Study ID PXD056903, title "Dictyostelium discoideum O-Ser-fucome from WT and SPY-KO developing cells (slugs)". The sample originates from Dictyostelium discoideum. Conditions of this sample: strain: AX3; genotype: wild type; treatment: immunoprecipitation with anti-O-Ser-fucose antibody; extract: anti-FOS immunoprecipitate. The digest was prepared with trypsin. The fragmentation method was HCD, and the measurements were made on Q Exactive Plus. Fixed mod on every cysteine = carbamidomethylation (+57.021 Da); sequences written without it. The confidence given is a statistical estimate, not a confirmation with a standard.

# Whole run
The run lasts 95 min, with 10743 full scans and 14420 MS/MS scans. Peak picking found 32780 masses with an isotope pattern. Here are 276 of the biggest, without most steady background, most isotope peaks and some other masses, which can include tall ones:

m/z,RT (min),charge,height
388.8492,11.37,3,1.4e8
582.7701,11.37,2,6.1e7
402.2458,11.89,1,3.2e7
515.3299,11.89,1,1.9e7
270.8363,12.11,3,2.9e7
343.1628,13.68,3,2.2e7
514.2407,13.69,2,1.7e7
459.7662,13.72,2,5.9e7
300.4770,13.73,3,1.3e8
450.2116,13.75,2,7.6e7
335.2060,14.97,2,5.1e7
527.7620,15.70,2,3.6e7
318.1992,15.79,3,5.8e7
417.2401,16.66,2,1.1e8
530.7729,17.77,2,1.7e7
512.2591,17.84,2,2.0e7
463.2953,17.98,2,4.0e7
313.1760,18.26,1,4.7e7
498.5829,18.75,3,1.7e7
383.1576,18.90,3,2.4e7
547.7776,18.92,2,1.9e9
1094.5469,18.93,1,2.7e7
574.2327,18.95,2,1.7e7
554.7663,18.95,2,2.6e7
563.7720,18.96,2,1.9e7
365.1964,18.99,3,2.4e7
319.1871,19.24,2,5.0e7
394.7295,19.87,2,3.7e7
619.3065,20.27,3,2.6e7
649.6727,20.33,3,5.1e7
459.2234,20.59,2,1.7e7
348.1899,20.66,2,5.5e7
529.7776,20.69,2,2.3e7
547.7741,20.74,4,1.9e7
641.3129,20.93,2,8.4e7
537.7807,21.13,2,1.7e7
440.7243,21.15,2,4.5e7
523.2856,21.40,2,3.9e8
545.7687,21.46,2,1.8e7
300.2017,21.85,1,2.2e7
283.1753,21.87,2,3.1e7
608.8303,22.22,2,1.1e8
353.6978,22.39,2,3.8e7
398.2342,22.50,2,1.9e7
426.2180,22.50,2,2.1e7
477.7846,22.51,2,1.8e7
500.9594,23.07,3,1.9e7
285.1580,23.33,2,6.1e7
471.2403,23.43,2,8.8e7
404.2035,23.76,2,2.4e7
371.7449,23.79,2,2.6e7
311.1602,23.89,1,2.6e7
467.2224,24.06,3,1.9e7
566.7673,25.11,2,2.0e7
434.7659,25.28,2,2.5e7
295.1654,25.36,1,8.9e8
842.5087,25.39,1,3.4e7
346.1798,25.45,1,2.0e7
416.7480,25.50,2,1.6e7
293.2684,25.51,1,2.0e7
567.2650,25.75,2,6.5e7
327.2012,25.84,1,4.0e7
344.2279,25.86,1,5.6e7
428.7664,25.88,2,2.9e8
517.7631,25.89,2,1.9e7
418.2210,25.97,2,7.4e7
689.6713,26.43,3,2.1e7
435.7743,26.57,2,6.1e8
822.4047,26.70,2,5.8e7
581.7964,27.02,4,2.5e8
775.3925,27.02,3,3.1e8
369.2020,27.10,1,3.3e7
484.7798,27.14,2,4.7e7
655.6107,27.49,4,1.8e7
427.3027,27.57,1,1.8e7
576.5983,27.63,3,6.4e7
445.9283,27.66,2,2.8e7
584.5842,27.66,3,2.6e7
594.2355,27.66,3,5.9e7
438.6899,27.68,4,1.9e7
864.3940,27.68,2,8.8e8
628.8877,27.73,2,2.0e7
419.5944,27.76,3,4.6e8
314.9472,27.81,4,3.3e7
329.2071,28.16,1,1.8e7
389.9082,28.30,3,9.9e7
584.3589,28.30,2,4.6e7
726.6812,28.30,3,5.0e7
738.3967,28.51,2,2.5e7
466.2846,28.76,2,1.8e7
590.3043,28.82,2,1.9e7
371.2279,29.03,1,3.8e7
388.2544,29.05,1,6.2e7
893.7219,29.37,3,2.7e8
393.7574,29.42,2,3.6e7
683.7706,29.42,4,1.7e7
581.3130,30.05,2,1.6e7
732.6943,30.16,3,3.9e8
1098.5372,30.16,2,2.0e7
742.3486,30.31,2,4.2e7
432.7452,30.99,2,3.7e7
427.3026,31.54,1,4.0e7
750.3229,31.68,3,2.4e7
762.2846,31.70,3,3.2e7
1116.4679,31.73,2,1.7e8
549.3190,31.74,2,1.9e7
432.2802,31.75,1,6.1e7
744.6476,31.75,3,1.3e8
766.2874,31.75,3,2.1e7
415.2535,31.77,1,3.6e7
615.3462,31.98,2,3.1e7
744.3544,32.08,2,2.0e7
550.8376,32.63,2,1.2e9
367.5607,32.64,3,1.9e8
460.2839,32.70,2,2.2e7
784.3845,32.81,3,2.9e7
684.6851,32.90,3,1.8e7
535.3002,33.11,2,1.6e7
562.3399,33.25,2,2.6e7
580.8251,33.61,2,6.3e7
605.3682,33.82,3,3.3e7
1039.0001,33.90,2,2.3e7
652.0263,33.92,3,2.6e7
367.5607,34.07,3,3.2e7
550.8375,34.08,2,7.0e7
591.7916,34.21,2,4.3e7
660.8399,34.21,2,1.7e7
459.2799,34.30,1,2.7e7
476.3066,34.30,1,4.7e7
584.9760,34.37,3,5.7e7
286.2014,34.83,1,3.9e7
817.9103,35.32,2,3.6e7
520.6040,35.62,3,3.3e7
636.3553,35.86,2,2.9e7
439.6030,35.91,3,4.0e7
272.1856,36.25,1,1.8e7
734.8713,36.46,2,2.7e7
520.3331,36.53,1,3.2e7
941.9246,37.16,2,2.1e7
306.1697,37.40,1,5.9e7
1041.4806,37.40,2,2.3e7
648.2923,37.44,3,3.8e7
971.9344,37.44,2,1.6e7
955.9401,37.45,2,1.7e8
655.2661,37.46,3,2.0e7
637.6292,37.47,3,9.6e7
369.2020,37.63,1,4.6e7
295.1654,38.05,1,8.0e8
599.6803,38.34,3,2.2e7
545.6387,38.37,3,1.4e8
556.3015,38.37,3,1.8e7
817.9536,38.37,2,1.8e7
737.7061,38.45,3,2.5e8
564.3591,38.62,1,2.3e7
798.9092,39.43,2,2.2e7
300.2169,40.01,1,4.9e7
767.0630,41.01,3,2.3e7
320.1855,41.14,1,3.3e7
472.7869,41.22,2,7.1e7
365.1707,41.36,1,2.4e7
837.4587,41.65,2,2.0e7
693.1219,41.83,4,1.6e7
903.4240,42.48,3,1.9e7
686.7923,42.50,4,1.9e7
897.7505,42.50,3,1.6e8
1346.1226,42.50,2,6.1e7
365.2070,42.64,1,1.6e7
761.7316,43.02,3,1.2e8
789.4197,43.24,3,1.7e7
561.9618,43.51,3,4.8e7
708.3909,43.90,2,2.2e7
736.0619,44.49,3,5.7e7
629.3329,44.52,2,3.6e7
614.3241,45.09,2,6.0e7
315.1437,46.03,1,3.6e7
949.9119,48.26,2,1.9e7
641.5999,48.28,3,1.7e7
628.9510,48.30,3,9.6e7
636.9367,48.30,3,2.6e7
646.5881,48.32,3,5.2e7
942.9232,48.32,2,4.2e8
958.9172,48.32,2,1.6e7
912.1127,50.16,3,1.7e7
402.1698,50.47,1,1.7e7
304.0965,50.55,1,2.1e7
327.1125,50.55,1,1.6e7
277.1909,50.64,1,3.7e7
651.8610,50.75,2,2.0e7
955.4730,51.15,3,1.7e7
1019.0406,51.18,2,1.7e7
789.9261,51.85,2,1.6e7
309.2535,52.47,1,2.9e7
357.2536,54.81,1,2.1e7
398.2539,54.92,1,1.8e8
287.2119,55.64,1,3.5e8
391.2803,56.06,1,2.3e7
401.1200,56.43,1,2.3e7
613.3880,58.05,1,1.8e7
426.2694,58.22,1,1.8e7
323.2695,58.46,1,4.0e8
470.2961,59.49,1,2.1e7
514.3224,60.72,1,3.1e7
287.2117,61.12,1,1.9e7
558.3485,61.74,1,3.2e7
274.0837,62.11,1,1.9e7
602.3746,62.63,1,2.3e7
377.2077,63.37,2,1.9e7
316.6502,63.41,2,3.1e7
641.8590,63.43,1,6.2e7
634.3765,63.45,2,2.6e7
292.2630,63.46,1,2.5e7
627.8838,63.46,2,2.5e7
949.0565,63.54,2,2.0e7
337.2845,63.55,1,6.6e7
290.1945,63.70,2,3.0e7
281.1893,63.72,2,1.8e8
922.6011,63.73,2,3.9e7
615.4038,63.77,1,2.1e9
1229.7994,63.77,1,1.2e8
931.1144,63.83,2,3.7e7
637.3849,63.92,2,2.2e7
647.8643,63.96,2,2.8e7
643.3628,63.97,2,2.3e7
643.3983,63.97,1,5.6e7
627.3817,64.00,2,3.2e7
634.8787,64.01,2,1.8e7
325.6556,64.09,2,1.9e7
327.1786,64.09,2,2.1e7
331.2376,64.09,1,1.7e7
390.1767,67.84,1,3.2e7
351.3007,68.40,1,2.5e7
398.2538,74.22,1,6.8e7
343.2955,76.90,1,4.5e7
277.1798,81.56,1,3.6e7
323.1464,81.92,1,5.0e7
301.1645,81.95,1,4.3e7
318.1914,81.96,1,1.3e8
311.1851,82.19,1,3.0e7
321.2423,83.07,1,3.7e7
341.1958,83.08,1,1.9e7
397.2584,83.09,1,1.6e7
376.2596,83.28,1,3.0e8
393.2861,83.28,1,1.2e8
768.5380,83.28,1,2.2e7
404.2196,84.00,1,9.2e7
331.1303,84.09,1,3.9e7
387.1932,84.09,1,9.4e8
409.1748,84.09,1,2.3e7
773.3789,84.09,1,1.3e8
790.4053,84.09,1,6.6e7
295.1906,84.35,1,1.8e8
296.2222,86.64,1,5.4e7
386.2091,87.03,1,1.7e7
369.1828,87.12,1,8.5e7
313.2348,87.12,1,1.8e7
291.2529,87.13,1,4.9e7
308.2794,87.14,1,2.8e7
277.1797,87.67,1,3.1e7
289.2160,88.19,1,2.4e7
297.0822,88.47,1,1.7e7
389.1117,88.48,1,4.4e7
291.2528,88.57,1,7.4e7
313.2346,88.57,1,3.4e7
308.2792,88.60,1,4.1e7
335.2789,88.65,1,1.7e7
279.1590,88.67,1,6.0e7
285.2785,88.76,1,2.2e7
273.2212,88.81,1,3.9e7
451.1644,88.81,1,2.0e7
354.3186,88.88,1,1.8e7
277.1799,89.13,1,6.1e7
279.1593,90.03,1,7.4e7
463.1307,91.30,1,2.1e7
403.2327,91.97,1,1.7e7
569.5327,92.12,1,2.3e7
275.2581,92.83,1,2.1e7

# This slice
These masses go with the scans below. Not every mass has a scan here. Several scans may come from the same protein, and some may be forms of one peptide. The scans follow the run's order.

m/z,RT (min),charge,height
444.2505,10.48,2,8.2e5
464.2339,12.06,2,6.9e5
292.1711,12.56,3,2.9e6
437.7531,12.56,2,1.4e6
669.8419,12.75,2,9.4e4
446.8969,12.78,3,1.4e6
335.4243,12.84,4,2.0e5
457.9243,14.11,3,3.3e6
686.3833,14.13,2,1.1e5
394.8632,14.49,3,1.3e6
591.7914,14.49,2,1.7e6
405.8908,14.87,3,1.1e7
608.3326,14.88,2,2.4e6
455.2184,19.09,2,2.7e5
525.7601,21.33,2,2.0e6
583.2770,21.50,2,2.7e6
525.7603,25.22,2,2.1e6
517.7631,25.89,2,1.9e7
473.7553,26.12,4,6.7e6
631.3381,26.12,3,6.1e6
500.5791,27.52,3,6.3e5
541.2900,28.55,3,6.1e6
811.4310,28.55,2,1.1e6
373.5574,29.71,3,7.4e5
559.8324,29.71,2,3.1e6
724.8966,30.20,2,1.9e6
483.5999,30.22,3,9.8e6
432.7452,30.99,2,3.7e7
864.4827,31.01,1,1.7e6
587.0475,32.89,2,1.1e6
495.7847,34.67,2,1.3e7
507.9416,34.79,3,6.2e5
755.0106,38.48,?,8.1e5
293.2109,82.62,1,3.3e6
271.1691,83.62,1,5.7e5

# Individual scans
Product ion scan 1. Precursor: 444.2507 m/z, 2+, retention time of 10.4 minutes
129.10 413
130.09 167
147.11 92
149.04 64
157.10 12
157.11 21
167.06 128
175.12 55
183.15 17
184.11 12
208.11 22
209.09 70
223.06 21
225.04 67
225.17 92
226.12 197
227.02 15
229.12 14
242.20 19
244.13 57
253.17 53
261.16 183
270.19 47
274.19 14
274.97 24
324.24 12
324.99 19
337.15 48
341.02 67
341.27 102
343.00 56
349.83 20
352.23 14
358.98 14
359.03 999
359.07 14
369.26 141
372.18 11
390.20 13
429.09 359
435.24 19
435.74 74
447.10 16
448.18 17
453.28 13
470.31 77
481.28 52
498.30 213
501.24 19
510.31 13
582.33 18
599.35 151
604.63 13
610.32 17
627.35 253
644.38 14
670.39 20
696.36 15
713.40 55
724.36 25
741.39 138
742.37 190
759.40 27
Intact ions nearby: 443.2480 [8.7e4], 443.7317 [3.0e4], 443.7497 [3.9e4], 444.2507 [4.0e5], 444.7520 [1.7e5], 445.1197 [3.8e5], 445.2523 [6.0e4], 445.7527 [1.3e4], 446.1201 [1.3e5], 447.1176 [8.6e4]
Ions assigned: 147.11 = y1 +K, 261.16 = y2 +N, 390.20 = y3 +E, 270.19 = b2 +RL, 369.26 = b3 +V, 498.30 = b4 +E, 627.35 = b5 +E, 741.39 = b6 +N, 129.10 = y1-18, 130.09 = y1-17, 244.13 = y2-17, 372.18 = y3-18, 253.17 = b2-17, 352.23 = b3-17, 481.28 = b4-17, 610.32 = b5-17, 724.36 = b6-17, 242.20 = a2, 341.27 = a3, 470.31 = a4, 599.35 = a5, 713.40 = a6, 435.24 = parent-18^2, 435.74 = parent-17^2
Candidate: RLVEENK (99%)
From: Uncharacterized protein DDB_G0290685 (DDB_G0290685, Q54G14)

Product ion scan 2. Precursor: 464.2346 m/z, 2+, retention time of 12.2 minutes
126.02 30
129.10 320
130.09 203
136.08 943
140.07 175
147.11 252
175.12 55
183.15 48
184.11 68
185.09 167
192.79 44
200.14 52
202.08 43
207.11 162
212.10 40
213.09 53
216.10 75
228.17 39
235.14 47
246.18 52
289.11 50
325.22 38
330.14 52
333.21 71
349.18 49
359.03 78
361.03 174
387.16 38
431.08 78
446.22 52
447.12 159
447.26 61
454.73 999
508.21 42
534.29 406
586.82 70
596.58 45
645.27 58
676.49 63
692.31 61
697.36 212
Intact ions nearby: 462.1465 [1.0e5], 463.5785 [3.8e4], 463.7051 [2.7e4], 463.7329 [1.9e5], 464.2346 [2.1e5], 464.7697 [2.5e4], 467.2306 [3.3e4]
Ions assigned: 147.11 = y1 +K, 246.18 = y2 +V, 333.21 = y3 +S, 447.26 = y4 +N, 534.29 = y5 +S, 697.36 = y6 +Y, 349.18 = y6^2, 129.10 = y1-18, 130.09 = y1-17, 228.17 = y2-18, 212.10 = b2-18, 213.09 = b2-17, 454.73 = parent-18^2, 202.08 = internal-SN, 289.11 = internal-SNS, 136.08 = imm Y
Candidate: QTYSNSVK isolated at M+1 (99%)
From: Uncharacterized protein DDB_G0290685 (DDB_G0290685, Q54G14)

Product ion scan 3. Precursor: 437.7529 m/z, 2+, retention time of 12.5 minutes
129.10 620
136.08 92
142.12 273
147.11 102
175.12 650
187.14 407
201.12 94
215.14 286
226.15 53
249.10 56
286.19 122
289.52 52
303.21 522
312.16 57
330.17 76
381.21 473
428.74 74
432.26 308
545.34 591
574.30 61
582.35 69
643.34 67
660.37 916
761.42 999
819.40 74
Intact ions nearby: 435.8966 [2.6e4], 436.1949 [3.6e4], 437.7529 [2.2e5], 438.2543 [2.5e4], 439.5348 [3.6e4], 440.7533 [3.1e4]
Ions assigned: 175.12 = y1 +R, 303.21 = y2 +K, 432.26 = y3 +E, 545.34 = y4 +I, 660.37 = y5 +D, 761.42 = y6 +T, 381.21 = y6^2, 215.14 = b2 +IT, 330.17 = b3 +D, 286.19 = y2-17, 643.34 = y5-17, 312.16 = b3-18, 187.14 = a2, 428.74 = parent-18^2
Candidate: ITDIEKR (99%)
From: Uncharacterized protein DDB_G0290685 (DDB_G0290685, Q54G14)

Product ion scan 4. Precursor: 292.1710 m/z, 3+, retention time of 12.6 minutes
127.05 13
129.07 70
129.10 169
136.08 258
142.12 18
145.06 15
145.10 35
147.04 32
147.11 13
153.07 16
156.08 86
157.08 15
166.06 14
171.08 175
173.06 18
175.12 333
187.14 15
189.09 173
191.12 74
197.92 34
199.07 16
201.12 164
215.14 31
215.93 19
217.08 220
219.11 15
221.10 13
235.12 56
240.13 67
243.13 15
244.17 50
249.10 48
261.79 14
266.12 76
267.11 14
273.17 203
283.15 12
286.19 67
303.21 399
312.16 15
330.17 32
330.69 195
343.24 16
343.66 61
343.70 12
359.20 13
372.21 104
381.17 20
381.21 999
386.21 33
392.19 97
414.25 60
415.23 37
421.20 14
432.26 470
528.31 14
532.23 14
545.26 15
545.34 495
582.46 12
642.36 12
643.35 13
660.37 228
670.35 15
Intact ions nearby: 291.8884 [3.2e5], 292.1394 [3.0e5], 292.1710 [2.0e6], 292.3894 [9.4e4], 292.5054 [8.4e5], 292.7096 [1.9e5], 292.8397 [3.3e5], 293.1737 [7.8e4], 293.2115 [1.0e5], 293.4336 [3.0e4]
Same neutral mass as scan 3, at another charge and at about the same time. Shared peaks include scan 3's b2, b3, y1, y2, y3, y4, y5 and y6^2.
Ions assigned: 175.12 = y1 +R, 303.21 = y2 +K, 432.26 = y3 +E, 545.34 = y4 +I, 273.17 = y4^2, 660.37 = y5 +D, 330.69 = y5^2, 381.21 = y6^2 +T, 215.14 = b2 +IT, 330.17 = b3 +D, 286.19 = y2-17, 414.25 = y3-18, 415.23 = y3-17, 528.31 = y4-17, 642.36 = y5-18, 372.21 = y6-18^2, 312.16 = b3-18, 187.14 = a2, 189.09 = internal-TD-28, 199.07 = internal-TD-18, 217.08 = internal-TD, 243.13 = internal-IE
Candidate: ITDIEKR (99%)
From: Uncharacterized protein DDB_G0290685 (DDB_G0290685, Q54G14)

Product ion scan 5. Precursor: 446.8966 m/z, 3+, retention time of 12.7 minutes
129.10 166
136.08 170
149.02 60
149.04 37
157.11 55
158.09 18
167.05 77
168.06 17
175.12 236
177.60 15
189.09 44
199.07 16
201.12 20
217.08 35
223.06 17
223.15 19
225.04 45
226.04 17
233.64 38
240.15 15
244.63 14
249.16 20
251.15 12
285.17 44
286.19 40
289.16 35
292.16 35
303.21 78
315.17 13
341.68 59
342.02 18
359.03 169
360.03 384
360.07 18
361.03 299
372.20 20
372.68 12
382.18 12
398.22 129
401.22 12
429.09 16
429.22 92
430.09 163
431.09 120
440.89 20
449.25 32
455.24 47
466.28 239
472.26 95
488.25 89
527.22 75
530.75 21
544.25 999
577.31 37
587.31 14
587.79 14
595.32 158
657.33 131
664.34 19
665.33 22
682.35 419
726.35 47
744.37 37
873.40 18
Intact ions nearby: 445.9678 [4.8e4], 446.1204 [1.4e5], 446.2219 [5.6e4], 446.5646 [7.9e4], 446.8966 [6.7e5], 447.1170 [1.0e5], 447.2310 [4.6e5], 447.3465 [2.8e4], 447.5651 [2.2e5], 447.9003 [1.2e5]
Ions assigned: 175.12 = y1 +R, 303.21 = y2 +K, 466.28 = y3 +Y, 233.64 = y3^2, 595.32 = y4 +E, 682.35 = y5 +S, 341.68 = y5^2, 398.22 = y6^2 +I, 285.17 = b2 +RQ, 372.20 = b3 +S, 429.22 = b4 +G, 544.25 = b5 +D, 657.33 = b6 +I, 744.37 = b7 +S, 372.68 = b7^2, 873.40 = b8 +E, 157.11 = y1-18, 158.09 = y1-17, 286.19 = y2-17, 449.25 = y3-17, 577.31 = y4-18, 289.16 = y4-18^2, 664.34 = y5-18, 665.33 = y5-17, 177.60 = b3-18^2, 527.22 = b5-17, 726.35 = b7-18, 401.22 = a4, 440.89 = parent-18^3, 189.09 = internal-SE-28, 199.07 = internal-SE-18, 201.12 = internal-IS, 217.08 = internal-SE, 292.16 = internal-YK, 136.08 = imm Y
Candidate: RQSGDISEYKR (99%)
From: Uncharacterized protein DDB_G0290685 (DDB_G0290685, Q54G14)

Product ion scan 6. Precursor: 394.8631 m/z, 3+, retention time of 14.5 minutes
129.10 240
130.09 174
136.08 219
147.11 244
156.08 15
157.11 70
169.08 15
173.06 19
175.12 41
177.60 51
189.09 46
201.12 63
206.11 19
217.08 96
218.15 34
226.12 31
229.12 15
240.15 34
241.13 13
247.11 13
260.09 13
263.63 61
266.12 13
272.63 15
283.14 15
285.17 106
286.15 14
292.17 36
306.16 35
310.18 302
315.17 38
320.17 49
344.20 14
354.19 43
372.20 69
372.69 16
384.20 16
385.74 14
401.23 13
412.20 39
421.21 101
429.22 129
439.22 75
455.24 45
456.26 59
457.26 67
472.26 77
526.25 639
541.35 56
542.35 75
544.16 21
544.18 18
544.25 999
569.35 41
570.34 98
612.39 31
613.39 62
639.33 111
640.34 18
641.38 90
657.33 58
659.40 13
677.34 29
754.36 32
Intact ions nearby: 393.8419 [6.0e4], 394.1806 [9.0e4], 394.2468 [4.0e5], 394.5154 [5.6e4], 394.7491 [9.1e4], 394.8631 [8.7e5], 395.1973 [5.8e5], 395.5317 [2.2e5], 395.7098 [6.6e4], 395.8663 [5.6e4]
Against scan 5, the neutral mass is about 156.10 Da lighter. Recurring here: scan 5's b2, b3, b4, b5, b6 and b7^2. Shifted by that mass, divided by the ion's charge: scan 5's y2 to 147.11 (y1 here), y3 to 310.18 (y2 here), y4 to 439.22 (y3 here), y5 to 526.25 (y4 here), y5^2 to 263.63 (y4^2 here).
Ions assigned: 147.11 = y1 +K, 310.18 = y2 +Y, 439.22 = y3 +E, 526.25 = y4 +S, 263.63 = y4^2, 639.33 = y5 +I, 320.17 = y5^2, 754.36 = y6 +D, 285.17 = b2 +RQ, 372.20 = b3 +S, 429.22 = b4 +G, 544.25 = b5 +D, 272.63 = b5^2, 657.33 = b6 +I, 372.69 = b7^2 +S, 129.10 = y1-18, 130.09 = y1-17, 292.17 = y2-18, 421.21 = y3-18, 354.19 = b3-18, 177.60 = b3-18^2, 412.20 = b4-17, 206.11 = b4-18^2, 344.20 = a3, 401.23 = a4, 173.06 = internal-GD, 189.09 = internal-SE-28, 201.12 = internal-IS, 217.08 = internal-SE, 229.12 = internal-DI, 260.09 = internal-SGD, 136.08 = imm Y
Candidate: RQSGDISEYK (99%)
From: Uncharacterized protein DDB_G0290685 (DDB_G0290685, Q54G14)

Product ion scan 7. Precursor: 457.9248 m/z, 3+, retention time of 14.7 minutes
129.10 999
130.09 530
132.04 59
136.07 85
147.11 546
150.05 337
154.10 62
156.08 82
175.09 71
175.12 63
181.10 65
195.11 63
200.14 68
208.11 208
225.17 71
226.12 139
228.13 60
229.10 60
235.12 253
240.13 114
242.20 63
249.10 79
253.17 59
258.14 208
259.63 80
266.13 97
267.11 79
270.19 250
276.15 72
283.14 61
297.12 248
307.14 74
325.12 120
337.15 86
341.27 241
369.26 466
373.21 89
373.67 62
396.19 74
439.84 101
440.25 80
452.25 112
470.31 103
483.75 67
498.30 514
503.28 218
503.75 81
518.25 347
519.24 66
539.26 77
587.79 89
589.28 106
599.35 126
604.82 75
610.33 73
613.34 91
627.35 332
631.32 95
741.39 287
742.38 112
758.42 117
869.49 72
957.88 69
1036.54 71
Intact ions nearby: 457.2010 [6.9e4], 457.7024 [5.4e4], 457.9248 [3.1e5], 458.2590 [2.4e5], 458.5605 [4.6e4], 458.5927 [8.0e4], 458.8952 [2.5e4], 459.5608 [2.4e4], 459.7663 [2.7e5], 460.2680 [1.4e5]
Compared with scan 1, this peptide measures about 484.27 Da heavier. Shared peaks include scan 1's b2, b3, b4, b5, b6 and y1.
Ions assigned: 147.11 = y1 +K, 276.15 = y2 +E, 503.28 = y4 +NL, 373.21 = y6^2 +NK, 270.19 = b2 +RL, 369.26 = b3 +V, 498.30 = b4 +E, 627.35 = b5 +E, 741.39 = b6 +N, 869.49 = b7 +K, 613.34 = b10^2 +NLE, 129.10 = y1-18, 130.09 = y1-17, 258.14 = y2-18, 253.17 = b2-17, 483.75 = b8-17^2, 604.82 = b10-17^2, 242.20 = a2, 341.27 = a3, 470.31 = a4, 599.35 = a5, 452.25 = parent-17^3, 200.14 = internal-NL-28, 228.13 = internal-NL
Candidate: RLVEENKNLEK (99%)
From: Uncharacterized protein DDB_G0290685 (DDB_G0290685, Q54G14)

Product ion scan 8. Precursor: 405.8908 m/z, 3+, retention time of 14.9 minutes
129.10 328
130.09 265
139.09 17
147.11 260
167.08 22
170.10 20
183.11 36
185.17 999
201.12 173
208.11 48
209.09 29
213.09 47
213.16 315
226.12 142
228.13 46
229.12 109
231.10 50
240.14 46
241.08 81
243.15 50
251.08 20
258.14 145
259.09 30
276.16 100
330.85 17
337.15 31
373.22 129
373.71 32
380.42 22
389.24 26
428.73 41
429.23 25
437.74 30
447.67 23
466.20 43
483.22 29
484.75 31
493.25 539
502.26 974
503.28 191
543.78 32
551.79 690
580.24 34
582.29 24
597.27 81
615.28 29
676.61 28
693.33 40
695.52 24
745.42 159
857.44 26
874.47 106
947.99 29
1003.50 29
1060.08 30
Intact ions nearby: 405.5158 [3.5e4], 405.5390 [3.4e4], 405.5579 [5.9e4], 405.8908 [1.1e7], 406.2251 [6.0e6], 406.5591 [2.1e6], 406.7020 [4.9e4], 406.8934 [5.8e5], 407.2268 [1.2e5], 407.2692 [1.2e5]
Compared with scan 7, this peptide measures about 156.10 Da lighter. Recurring here: that scan's y1, y2, y4 and y6^2. Moved by the same mass: scan 7's b3 to 213.16 (b2 here).
Ions assigned: 147.11 = y1 +K, 276.16 = y2 +E, 389.24 = y3 +L, 503.28 = y4 +N, 745.42 = y6 +NK, 373.22 = y6^2, 874.47 = y7 +E, 437.74 = y7^2, 1003.50 = y8 +E, 502.26 = y8^2, 551.79 = y9^2 +V, 213.16 = b2 +LV, 129.10 = y1-18, 130.09 = y1-17, 258.14 = y2-18, 857.44 = y7-17, 428.73 = y7-18^2, 429.23 = y7-17^2, 493.25 = y8-18^2, 185.17 = a2, 201.12 = internal-VE-28, 228.13 = internal-NL, 229.12 = internal-VE, 231.10 = internal-EE-28, 241.08 = internal-EE-18, 243.15 = internal-NK, 259.09 = internal-EE
Candidate: LVEENKNLEK (99%)
From: Uncharacterized protein DDB_G0290685 (DDB_G0290685, Q54G14)

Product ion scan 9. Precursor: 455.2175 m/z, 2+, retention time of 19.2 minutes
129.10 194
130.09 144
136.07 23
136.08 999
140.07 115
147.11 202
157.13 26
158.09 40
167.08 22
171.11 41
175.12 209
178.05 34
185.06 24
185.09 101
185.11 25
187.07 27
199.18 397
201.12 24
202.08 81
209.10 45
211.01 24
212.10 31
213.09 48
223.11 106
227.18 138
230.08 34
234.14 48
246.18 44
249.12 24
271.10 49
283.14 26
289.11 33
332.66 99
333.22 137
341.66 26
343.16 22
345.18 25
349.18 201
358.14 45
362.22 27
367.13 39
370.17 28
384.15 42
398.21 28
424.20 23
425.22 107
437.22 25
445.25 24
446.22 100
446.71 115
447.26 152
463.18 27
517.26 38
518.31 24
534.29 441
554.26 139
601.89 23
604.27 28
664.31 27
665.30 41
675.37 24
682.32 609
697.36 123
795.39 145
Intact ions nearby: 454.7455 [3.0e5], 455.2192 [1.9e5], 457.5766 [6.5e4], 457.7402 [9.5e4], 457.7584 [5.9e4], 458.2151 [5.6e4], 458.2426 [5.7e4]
Ions assigned: 147.11 = y1 +K, 246.18 = y2 +V, 333.22 = y3 +S, 447.26 = y4 +N, 534.29 = y5 +S, 697.36 = y6 +Y, 349.18 = y6^2, 213.09 = b2 +[-17.0265]-QT, 463.18 = b4 +YS, 129.10 = y1-18, 130.09 = y1-17, 517.26 = y5-17, 358.14 = b3-18, 185.09 = a2, 446.22 = parent-18^2, 446.71 = parent-17^2, 202.08 = internal-SN, 271.10 = internal-SNS-18, 289.11 = internal-SNS, 136.08 = imm Y
Candidate: [-17.0265]-QTYSNSVK (98%)
From: Uncharacterized protein DDB_G0290685 (DDB_G0290685, Q54G14)

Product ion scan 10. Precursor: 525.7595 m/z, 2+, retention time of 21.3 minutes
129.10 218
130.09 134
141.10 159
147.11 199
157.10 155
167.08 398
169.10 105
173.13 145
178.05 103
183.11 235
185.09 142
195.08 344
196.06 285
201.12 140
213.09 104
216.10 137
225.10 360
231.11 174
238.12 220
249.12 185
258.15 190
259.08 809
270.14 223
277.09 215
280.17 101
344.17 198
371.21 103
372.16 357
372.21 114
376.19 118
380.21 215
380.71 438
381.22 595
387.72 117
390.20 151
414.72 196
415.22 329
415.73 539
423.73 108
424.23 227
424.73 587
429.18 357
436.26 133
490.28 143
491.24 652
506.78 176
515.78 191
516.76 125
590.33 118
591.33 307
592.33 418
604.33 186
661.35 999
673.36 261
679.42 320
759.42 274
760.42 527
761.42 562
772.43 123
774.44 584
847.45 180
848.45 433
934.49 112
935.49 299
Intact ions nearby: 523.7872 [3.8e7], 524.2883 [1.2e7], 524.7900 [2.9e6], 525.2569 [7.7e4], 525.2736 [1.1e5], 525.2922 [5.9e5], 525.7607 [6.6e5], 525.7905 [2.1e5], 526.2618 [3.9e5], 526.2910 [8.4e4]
Ions assigned: 147.11 = y1 +K, 491.24 = y4 +TNE, 604.33 = y5 +L, 661.35 = y6 +G, 774.44 = y7 +I, 387.72 = y7^2, 277.09 = b2 +EM[+15.9949], 129.10 = y1-18, 130.09 = y1-17, 258.15 = y2-18, 213.09 = b2-64, 259.08 = b2-18, 429.18 = b4-18
Candidate: EM[+15.9949]IGLTNEK (99%)
From: Uncharacterized protein DDB_G0290685 (DDB_G0290685, Q54G14)

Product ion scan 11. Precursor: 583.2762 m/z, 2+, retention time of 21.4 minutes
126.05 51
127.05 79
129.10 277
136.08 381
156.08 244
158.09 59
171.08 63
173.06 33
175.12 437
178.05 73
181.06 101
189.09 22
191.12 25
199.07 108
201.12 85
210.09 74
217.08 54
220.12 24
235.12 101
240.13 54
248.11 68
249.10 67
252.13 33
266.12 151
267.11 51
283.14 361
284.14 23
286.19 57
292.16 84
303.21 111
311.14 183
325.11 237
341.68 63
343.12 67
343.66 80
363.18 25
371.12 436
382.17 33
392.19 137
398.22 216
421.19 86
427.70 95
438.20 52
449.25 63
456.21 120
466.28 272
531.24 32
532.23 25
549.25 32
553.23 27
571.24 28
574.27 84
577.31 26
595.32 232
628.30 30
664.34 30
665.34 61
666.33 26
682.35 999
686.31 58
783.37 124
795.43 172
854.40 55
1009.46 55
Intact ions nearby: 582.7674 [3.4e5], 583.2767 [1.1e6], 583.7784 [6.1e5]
Relative to scan 5, this peptide measures about 173.13 Da lighter. Recurring here: that scan's y1, y2, y3, y4, y5, y5^2 and y6^2. Shifted by that mass: that scan's b3 to 199.07 (b2 here), b5 to 371.12 (b4 here), b7 to 571.24 (b6 here).
Ions assigned: 175.12 = y1 +R, 303.21 = y2 +K, 466.28 = y3 +Y, 595.32 = y4 +E, 682.35 = y5 +S, 341.68 = y5^2, 795.43 = y6 +I, 398.22 = y6^2, 199.07 = b2 +[-17.0265]-QS, 371.12 = b4 +GD, 571.24 = b6 +IS, 158.09 = y1-17, 286.19 = y2-17, 449.25 = y3-17, 577.31 = y4-18, 664.34 = y5-18, 181.06 = b2-18, 553.23 = b6-18, 171.08 = a2, 343.12 = a4, 574.27 = parent-18^2, 173.06 = internal-GD, 189.09 = internal-SE-28, 201.12 = internal-IS, 217.08 = internal-SE, 292.16 = internal-YK, 136.08 = imm Y
Candidate: [-17.0265]-QSGDISEYKR (99%)
From: Uncharacterized protein DDB_G0290685 (DDB_G0290685, Q54G14)

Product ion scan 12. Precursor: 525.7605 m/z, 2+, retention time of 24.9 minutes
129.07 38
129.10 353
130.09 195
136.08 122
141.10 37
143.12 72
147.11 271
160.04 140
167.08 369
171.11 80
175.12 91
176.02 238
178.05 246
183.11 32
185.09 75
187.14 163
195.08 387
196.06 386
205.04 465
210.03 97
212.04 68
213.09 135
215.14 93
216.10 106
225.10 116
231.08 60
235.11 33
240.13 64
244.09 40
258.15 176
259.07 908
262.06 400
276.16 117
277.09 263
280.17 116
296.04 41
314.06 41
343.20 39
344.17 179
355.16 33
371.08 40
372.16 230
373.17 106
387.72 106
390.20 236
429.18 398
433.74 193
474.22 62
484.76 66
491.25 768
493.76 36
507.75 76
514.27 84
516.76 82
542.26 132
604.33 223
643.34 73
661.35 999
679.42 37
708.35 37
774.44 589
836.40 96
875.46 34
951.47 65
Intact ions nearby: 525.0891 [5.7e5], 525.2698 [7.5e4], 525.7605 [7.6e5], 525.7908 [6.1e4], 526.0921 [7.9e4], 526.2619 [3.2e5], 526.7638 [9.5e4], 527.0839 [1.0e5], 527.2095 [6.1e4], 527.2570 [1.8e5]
The same precursor as scan 10, but 4 min later. The peaks in common include scan 10's b2, y1, y4, y5, y6, y7 and y7^2.
Ions assigned: 147.11 = y1 +K, 276.16 = y2 +E, 390.20 = y3 +N, 491.25 = y4 +T, 604.33 = y5 +L, 661.35 = y6 +G, 774.44 = y7 +I, 387.72 = y7^2, 277.09 = b2 +EM[+15.9949], 129.10 = y1-18, 130.09 = y1-17, 258.15 = y2-18, 373.17 = y3-17, 474.22 = y4-17, 643.34 = y6-18, 213.09 = b2-64, 259.07 = b2-18, 372.16 = b3-18, 429.18 = b4-18, 542.26 = b5-18, 493.76 = parent-64^2, 516.76 = parent-18^2, 143.12 = internal-IG-28, 171.11 = internal-IG, 187.14 = internal-LT-28, 215.14 = internal-LT, 216.10 = internal-TN, 244.09 = internal-NE
Candidate: EM[+15.9949]IGLTNEK (99%)
From: Uncharacterized protein DDB_G0290685 (DDB_G0290685, Q54G14)

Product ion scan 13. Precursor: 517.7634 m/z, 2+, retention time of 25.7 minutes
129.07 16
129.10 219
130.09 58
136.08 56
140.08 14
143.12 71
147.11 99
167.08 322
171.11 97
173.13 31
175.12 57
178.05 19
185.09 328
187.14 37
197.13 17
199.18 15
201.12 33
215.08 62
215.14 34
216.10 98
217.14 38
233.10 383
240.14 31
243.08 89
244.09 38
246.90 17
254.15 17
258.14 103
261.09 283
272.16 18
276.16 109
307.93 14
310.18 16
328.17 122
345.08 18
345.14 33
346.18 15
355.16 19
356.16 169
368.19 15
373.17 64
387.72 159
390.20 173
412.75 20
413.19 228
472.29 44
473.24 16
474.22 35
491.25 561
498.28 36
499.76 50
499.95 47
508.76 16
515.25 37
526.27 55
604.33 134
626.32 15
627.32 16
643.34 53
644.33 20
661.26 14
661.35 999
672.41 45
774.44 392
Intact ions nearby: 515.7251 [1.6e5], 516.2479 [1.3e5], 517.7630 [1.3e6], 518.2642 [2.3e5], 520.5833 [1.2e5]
Relative to scan 10, this peptide measures about 15.99 Da lighter. The peaks in common include that scan's y1, y4, y5, y6, y7 and y7^2. Moved by the same mass: scan 10's b2 to 261.09.
Ions assigned: 147.11 = y1 +K, 276.16 = y2 +E, 390.20 = y3 +N, 491.25 = y4 +T, 604.33 = y5 +L, 661.35 = y6 +G, 774.44 = y7 +I, 387.72 = y7^2, 261.09 = b2 +EM, 129.10 = y1-18, 130.09 = y1-17, 258.14 = y2-18, 373.17 = y3-17, 473.24 = y4-18, 474.22 = y4-17, 643.34 = y6-18, 644.33 = y6-17, 243.08 = b2-18, 356.16 = b3-18, 413.19 = b4-18, 526.27 = b5-18, 627.32 = b6-18, 233.10 = a2, 346.18 = a3, 508.76 = parent-18^2, 143.12 = internal-IG-28, 171.11 = internal-IG, 187.14 = internal-LT-28, 197.13 = internal-LT-18, 215.14 = internal-LT, 216.10 = internal-TN, 244.09 = internal-NE, 254.15 = internal-GLT-18, 272.16 = internal-GLT, 345.14 = internal-TNE
Candidate: EMIGLTNEK (99%)
From: Uncharacterized protein DDB_G0290685 (DDB_G0290685, Q54G14)

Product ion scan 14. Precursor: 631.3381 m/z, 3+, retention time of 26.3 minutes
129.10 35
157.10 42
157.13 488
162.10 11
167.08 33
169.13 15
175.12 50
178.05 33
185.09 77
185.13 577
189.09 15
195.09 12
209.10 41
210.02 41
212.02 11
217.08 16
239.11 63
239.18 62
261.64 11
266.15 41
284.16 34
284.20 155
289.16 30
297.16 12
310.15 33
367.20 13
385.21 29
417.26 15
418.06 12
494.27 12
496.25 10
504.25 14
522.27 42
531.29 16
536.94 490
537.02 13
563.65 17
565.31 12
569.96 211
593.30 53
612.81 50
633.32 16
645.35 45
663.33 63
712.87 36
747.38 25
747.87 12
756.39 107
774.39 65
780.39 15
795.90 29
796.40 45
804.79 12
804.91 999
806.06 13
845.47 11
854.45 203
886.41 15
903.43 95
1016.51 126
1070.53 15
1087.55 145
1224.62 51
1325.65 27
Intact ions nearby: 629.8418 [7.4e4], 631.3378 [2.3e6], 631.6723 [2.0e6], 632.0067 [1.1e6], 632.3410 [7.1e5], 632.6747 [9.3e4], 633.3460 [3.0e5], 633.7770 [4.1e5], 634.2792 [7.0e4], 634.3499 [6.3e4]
Ions assigned: 175.12 = y1 +R, 289.16 = y2 +N, 417.26 = y3 +K, 266.15 = y4^2 +N, 645.35 = y5 +N, 774.39 = y6 +E, 903.43 = y7 +E, 1016.51 = y8 +I, 1087.55 = y9 +A, 1224.62 = y10 +H, 612.81 = y10^2, 1325.65 = y11 +T, 663.33 = y11^2, 712.87 = y12^2 +V, 756.39 = y13^2 +S, 804.91 = y14^2 +P, 536.94 = y14^3, 854.45 = y15^2 +V, 569.96 = y15^3, 185.13 = b2 +AI, 284.20 = b3 +V, 886.41 = y7-17, 1070.53 = y9-17, 747.38 = y13-18^2, 747.87 = y13-17^2, 795.90 = y14-18^2, 796.40 = y14-17^2, 157.13 = a2, 157.10 = internal-PS-28, 167.08 = internal-PS-18, 185.09 = internal-PS, 209.10 = internal-HA, 239.11 = internal-TH, 284.16 = internal-VPS, 310.15 = internal-THA, 385.21 = internal-PSVT, 522.27 = internal-PSVTH, 593.30 = internal-PSVTHA
Candidate: AIVPSVTHAIEENNKNR (99%)
From: Uncharacterized protein DDB_G0290685 (DDB_G0290685, Q54G14)

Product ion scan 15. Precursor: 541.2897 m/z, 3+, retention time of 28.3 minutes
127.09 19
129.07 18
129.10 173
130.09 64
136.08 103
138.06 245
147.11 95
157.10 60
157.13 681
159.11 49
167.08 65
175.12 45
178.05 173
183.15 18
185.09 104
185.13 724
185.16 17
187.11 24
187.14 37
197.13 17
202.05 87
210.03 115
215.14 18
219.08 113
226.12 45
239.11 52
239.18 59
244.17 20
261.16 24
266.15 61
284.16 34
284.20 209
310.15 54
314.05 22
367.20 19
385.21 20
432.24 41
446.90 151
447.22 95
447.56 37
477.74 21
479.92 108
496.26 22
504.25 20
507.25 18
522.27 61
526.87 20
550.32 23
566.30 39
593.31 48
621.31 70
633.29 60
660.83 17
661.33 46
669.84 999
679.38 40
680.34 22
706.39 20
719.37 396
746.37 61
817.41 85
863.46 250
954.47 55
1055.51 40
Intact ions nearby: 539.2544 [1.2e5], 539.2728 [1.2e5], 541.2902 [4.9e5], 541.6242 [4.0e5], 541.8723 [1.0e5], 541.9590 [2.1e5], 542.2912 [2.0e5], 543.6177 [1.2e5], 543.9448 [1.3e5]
Compared with scan 14, this peptide measures about 270.15 Da lighter. Shared peaks include scan 14's b2 and b3. Moved by the same mass: that scan's y3 to 147.11 (y1 here), y6 to 504.25 (y4 here), y7 to 633.29 (y5 here), y8 to 746.37 (y6 here), y9 to 817.41 (y7 here).
Ions assigned: 147.11 = y1 +K, 261.16 = y2 +N, 504.25 = y4 +EN, 633.29 = y5 +E, 746.37 = y6 +I, 817.41 = y7 +A, 954.47 = y8 +H, 477.74 = y8^2, 1055.51 = y9 +T, 621.31 = y11^2 +SV, 669.84 = y12^2 +P, 446.90 = y12^3, 719.37 = y13^2 +V, 479.92 = y13^3, 185.13 = b2 +AI, 284.20 = b3 +V, 129.10 = y1-18, 130.09 = y1-17, 660.83 = y12-18^2, 157.13 = a2, 157.10 = internal-PS-28, 159.11 = internal-SV-28, 167.08 = internal-PS-18, 185.09 = internal-PS, 187.11 = internal-SV, 197.13 = internal-VP, 239.11 = internal-TH, 266.15 = internal-VPS-18, 284.16 = internal-VPS, 310.15 = internal-THA, 385.21 = internal-PSVT, 522.27 = internal-PSVTH, 593.31 = internal-PSVTHA
Candidate: AIVPSVTHAIEENNK (99%)
From: Uncharacterized protein DDB_G0290685 (DDB_G0290685, Q54G14)

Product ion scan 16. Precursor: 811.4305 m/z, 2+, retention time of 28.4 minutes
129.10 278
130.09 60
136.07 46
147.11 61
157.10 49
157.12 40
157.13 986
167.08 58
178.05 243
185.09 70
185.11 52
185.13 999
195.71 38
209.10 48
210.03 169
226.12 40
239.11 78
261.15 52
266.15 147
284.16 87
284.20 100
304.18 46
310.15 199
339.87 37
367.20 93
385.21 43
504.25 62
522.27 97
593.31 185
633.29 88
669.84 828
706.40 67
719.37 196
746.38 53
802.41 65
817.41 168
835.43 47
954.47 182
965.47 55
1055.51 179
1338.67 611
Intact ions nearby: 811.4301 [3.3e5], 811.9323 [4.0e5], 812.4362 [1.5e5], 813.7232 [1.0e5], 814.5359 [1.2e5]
The same neutral mass as scan 15, in a different charge state and at about the same time. Recurring here: that scan's y2, y5, y6, y7, y8, y9, y12^2 and y13^2.
Ions assigned: 147.11 = y1 +K, 261.15 = y2 +N, 633.29 = y5 +EEN, 746.38 = y6 +I, 817.41 = y7 +A, 954.47 = y8 +H, 1055.51 = y9 +T, 1338.67 = y12 +PSV, 669.84 = y12^2, 719.37 = y13^2 +V, 185.13 = b2 +AI, 284.20 = b3 +V, 129.10 = y1-18, 130.09 = y1-17, 157.13 = a2, 157.10 = internal-PS-28, 167.08 = internal-PS-18, 185.09 = internal-PS, 209.10 = internal-HA, 239.11 = internal-TH, 266.15 = internal-VPS-18, 284.16 = internal-VPS, 310.15 = internal-THA, 385.21 = internal-PSVT, 522.27 = internal-PSVTH, 593.31 = internal-PSVTHA
Candidate: AIVPSVTHAIEENNK (99%)
From: Uncharacterized protein DDB_G0290685 (DDB_G0290685, Q54G14)

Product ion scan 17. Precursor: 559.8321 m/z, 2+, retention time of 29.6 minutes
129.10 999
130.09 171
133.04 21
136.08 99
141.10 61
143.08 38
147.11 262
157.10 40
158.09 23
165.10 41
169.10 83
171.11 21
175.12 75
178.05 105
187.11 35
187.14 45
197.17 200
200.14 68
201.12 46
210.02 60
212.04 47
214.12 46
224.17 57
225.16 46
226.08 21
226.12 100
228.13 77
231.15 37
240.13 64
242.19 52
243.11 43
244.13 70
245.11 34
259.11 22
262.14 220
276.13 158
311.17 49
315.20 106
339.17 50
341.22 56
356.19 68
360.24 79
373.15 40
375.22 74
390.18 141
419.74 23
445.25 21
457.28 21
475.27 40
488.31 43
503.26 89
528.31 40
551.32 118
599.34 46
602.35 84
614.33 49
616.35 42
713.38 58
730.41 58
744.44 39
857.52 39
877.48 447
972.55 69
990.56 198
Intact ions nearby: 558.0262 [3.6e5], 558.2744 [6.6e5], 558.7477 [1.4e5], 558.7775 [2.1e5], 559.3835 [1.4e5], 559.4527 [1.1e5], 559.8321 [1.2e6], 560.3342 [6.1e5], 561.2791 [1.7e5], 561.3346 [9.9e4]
Ions assigned: 147.11 = y1 +K, 262.14 = y2 +D, 375.22 = y3 +L, 488.31 = y4 +L, 602.35 = y5 +N, 730.41 = y6 +Q, 877.48 = y7 +F, 990.56 = y8 +I, 242.19 = b2 +KI, 744.44 = b6, 857.52 = b7 +L, 972.55 = b8 +D, 129.10 = y1-18, 130.09 = y1-17, 244.13 = y2-18, 245.11 = y2-17, 713.38 = y6-17, 224.17 = b2-18, 225.16 = b2-17, 614.33 = b5-17, 551.32 = parent-17^2, 341.22 = internal-NLL, 356.19 = internal-QNL, 390.18 = internal-FQN, 503.26 = internal-IFQN
Candidate: KIFQNLLDK (99%)
From: Uncharacterized protein DDB_G0290685 (DDB_G0290685, Q54G14)

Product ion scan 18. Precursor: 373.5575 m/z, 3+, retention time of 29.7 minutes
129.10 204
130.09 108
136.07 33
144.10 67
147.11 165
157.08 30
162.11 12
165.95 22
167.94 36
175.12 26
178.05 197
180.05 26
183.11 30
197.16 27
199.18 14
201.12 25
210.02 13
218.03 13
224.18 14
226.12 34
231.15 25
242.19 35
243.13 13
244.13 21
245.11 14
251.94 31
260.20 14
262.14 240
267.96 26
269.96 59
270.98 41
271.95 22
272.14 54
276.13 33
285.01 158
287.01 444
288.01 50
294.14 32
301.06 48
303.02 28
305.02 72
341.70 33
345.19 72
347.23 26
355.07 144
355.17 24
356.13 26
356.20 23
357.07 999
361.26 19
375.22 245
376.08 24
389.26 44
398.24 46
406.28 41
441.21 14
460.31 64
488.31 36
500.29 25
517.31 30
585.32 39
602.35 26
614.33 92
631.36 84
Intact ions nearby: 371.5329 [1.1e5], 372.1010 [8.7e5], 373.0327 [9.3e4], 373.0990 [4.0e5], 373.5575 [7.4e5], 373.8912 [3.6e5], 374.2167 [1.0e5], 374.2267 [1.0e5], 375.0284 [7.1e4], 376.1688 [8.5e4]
The same neutral mass as scan 17, in a different charge state and at about the same time. Shared peaks include that scan's b2, y1, y2, y3, y4 and y5.
Ions assigned: 147.11 = y1 +K, 262.14 = y2 +D, 375.22 = y3 +L, 488.31 = y4 +L, 602.35 = y5 +N, 242.19 = b2 +KI, 389.26 = b3 +F, 517.31 = b4 +Q, 631.36 = b5 +N, 129.10 = y1-18, 130.09 = y1-17, 244.13 = y2-18, 245.11 = y2-17, 585.32 = y5-17, 224.18 = b2-18, 500.29 = b4-17, 614.33 = b5-17, 361.26 = a3
Candidate: KIFQNLLDK (99%)
From: Uncharacterized protein DDB_G0290685 (DDB_G0290685, Q54G14)

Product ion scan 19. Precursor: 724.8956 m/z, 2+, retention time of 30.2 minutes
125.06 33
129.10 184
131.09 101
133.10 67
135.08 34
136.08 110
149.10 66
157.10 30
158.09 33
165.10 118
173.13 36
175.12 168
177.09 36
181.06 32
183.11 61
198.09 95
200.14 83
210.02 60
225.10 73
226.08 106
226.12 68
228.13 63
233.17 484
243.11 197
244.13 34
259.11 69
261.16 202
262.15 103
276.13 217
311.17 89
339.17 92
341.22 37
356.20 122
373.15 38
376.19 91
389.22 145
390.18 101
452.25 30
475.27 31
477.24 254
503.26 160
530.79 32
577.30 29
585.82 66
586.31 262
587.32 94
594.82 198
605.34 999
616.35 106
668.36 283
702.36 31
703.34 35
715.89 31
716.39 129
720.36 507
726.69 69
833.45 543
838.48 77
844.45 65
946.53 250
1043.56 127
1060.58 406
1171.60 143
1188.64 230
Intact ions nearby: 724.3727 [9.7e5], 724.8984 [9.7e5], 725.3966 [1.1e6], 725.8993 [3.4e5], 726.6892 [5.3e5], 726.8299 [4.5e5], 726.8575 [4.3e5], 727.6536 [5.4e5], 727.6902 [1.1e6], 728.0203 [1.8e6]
Ions assigned: 175.12 = y1 +R, 262.15 = y2 +S, 376.19 = y3 +N, 477.24 = y4 +T, 605.34 = y5 +K, 720.36 = y6 +D, 833.45 = y7 +L, 946.53 = y8 +L, 1060.58 = y9 +N, 530.79 = y9^2, 1188.64 = y10 +Q, 594.82 = y10^2, 668.36 = y11^2 +F, 261.16 = b2 +IF, 389.22 = b3 +Q, 503.26 = b4 +N, 616.35 = b5 +L, 844.45 = b7 +LD, 158.09 = y1-17, 703.34 = y6-17, 1043.56 = y9-17, 1171.60 = y10-17, 586.31 = y10-17^2, 585.82 = b10-17^2, 233.17 = a2, 475.27 = a4, 715.89 = parent-18^2, 716.39 = parent-17^2, 200.14 = internal-NL-28, 228.13 = internal-NL, 243.11 = internal-QN, 244.13 = internal-DK, 276.13 = internal-FQ, 341.22 = internal-NLL, 356.20 = internal-QNL, 390.18 = internal-FQN
Candidate: IFQNLLDKTNSR (99%)
From: Uncharacterized protein DDB_G0290685 (DDB_G0290685, Q54G14)

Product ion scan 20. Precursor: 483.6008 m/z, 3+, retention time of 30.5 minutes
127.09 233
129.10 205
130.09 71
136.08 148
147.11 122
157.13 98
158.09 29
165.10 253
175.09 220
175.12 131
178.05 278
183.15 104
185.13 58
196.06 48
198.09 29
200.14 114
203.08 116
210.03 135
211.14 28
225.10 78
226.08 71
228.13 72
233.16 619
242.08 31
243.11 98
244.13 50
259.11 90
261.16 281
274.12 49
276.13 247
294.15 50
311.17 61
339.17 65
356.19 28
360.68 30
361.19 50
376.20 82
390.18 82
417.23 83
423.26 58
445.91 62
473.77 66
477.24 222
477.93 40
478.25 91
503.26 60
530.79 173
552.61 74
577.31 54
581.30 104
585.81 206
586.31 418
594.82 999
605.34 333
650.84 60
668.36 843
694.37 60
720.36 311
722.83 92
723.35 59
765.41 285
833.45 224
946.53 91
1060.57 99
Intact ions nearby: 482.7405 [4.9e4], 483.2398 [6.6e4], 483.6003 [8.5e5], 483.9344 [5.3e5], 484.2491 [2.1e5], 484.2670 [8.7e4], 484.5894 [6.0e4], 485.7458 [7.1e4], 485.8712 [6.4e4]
The same neutral mass as scan 19, at another charge and at about the same time. The peaks in common include scan 19's y5, y6, y7, y8, y9, y9^2, y10^2 and y11^2.
Ions assigned: 175.12 = y1 +R, 376.20 = y3 +NS, 477.24 = y4 +T, 605.34 = y5 +K, 720.36 = y6 +D, 360.68 = y6^2, 833.45 = y7 +L, 417.23 = y7^2, 946.53 = y8 +L, 473.77 = y8^2, 1060.57 = y9 +N, 530.79 = y9^2, 594.82 = y10^2 +Q, 668.36 = y11^2 +F, 445.91 = y11^3, 261.16 = b2 +IF, 503.26 = b4 +QN, 158.09 = y1-17, 586.31 = y10-17^2, 585.81 = b10-17^2, 233.16 = a2, 200.14 = internal-NL-28, 228.13 = internal-NL, 243.11 = internal-QN, 244.13 = internal-DK, 276.13 = internal-FQ, 356.19 = internal-QNL, 390.18 = internal-FQN
Candidate: IFQNLLDKTNSR (99%)
From: Uncharacterized protein DDB_G0290685 (DDB_G0290685, Q54G14)

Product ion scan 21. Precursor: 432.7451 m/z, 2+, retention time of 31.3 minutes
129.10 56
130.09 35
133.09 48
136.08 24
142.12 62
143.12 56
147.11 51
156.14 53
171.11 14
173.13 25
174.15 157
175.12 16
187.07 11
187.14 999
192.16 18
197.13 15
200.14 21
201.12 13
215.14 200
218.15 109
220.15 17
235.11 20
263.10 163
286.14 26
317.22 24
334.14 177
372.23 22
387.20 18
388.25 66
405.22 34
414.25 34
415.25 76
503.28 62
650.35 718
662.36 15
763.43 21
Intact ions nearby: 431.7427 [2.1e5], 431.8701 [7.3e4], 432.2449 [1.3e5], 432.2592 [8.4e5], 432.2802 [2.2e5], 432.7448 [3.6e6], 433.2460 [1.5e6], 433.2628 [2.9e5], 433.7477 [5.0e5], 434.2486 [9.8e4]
Ions assigned: 147.11 = y1 +K, 218.15 = y2 +A, 317.22 = y3 +V, 388.25 = y4 +A, 503.28 = y5 +D, 650.35 = y6 +F, 763.43 = y7 +I, 215.14 = b2 +TI, 129.10 = y1-18, 130.09 = y1-17, 200.14 = y2-18, 201.12 = y2-17, 197.13 = b2-18, 187.14 = a2, 143.12 = internal-AV-28, 171.11 = internal-AV, 187.07 = internal-DA, 235.11 = internal-FD-28, 263.10 = internal-FD, 286.14 = internal-DAV, 334.14 = internal-FDA
Candidate: TIFDAVAK (99%)
From: Uncharacterized protein DDB_G0290685 (DDB_G0290685, Q54G14)

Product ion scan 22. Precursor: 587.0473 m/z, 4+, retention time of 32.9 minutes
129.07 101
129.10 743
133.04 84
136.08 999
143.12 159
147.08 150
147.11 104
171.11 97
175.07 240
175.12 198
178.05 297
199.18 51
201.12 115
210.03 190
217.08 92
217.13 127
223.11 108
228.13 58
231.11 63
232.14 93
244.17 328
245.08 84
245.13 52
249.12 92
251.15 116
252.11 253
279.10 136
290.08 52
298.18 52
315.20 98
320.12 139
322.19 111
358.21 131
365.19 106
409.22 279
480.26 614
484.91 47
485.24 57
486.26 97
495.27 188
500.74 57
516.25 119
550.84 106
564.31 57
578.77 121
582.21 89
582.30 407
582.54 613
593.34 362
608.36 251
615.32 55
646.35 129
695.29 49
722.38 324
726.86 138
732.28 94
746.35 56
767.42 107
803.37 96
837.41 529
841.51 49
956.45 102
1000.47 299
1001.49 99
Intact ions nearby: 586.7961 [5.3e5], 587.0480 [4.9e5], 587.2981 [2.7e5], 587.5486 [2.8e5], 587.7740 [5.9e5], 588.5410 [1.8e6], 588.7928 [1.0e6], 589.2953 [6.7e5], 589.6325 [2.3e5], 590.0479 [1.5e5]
Ions assigned: 147.11 = y1 +K, 244.17 = y2 +P, 358.21 = y3 +N, 495.27 = y4 +H, 608.36 = y5 +I, 726.86 = y12^2, 484.91 = y12^3, 129.10 = y1-18, 516.25 = b4-18, 615.32 = b5-18, 746.35 = b6-18, 486.26 = b8-18^2, 803.37 = b13-18^2, 249.12 = a2, 582.30 = parent-18^4, 582.54 = parent-17^4, 365.19 = internal-IHN, 732.28 = internal-PFEEND
Candidate: EFKEVMKPFEENDIIHNPK isolated at M+1 (90%)
From: Uncharacterized protein DDB_G0290685 (DDB_G0290685, Q54G14)

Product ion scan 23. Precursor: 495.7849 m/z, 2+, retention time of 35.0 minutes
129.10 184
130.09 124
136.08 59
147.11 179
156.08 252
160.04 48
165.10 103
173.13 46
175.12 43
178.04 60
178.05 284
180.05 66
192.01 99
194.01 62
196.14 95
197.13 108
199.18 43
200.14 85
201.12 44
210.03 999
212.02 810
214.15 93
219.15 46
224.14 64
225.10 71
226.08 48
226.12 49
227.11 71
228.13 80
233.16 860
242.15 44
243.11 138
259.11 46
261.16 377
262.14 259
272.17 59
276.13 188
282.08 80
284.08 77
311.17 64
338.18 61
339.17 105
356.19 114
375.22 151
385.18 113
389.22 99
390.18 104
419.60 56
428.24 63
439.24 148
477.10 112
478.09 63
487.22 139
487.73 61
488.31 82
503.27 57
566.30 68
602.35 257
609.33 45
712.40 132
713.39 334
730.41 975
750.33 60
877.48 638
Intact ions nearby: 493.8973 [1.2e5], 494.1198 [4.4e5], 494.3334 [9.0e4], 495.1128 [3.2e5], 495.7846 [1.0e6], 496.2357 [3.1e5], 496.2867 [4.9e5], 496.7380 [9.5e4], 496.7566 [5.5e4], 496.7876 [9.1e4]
Compared with scan 17, the neutral mass is about 128.09 Da lighter. Shared peaks include that scan's y1, y2, y3, y4, y5, y6 and y7.
Ions assigned: 147.11 = y1 +K, 262.14 = y2 +D, 375.22 = y3 +L, 488.31 = y4 +L, 602.35 = y5 +N, 730.41 = y6 +Q, 877.48 = y7 +F, 439.24 = y7^2, 261.16 = b2 +IF, 389.22 = b3 +Q, 503.27 = b4 +N, 129.10 = y1-18, 130.09 = y1-17, 713.39 = y6-17, 712.40 = b6-17, 233.16 = a2, 200.14 = internal-NL-28, 228.13 = internal-NL, 243.11 = internal-QN, 276.13 = internal-FQ, 356.19 = internal-QNL, 390.18 = internal-FQN
Candidate: IFQNLLDK (99%)
From: Uncharacterized protein DDB_G0290685 (DDB_G0290685, Q54G14)

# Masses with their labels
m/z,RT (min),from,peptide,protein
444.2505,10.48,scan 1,RLVEENK,DDB_G0290685
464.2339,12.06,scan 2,QTYSNSVK isolated at M+1,DDB_G0290685
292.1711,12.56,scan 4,ITDIEKR,DDB_G0290685
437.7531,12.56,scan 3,ITDIEKR,DDB_G0290685
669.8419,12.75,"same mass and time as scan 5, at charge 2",RQSGDISEYKR,DDB_G0290685
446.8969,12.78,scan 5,RQSGDISEYKR,DDB_G0290685
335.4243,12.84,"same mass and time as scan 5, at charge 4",RQSGDISEYKR,DDB_G0290685
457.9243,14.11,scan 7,RLVEENKNLEK,DDB_G0290685
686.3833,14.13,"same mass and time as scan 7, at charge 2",RLVEENKNLEK,DDB_G0290685
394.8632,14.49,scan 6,RQSGDISEYK,DDB_G0290685
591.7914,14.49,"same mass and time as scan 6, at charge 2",RQSGDISEYK,DDB_G0290685
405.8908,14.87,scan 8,LVEENKNLEK,DDB_G0290685
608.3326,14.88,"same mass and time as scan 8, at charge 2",LVEENKNLEK,DDB_G0290685
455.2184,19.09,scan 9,[-17.0265]-QTYSNSVK,DDB_G0290685
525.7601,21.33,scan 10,EM[+15.9949]IGLTNEK,DDB_G0290685
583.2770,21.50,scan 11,[-17.0265]-QSGDISEYKR,DDB_G0290685
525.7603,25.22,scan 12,EM[+15.9949]IGLTNEK,DDB_G0290685
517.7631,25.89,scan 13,EMIGLTNEK,DDB_G0290685
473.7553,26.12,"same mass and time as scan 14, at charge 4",AIVPSVTHAIEENNKNR,DDB_G0290685
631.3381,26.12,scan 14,AIVPSVTHAIEENNKNR,DDB_G0290685
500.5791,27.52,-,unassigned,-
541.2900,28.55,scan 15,AIVPSVTHAIEENNK,DDB_G0290685
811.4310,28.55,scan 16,AIVPSVTHAIEENNK,DDB_G0290685
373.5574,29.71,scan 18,KIFQNLLDK,DDB_G0290685
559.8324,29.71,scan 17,KIFQNLLDK,DDB_G0290685
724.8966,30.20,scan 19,IFQNLLDKTNSR,DDB_G0290685
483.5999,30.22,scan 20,IFQNLLDKTNSR,DDB_G0290685
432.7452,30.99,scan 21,TIFDAVAK,DDB_G0290685
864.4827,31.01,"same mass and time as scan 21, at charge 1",TIFDAVAK,DDB_G0290685
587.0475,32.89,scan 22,EFKEVMKPFEENDIIHNPK isolated at M+1,DDB_G0290685
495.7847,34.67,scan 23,IFQNLLDK,DDB_G0290685
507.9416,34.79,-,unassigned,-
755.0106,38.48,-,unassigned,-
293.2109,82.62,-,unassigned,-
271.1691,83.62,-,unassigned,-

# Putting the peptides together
- Scans 1, 2, 3, 4, 5, 6, 7, 8, 9, 10, 11, 12, 13, 14, 15, 16, 17, 18, 19, 20, 21, 22 and 23: 16 peptides of Uncharacterized protein DDB_G0290685 (DDB_G0290685, Q54G14). These scans cover residues 2-26, 52-68, 77-116 and 120-138 of its 1081 residues.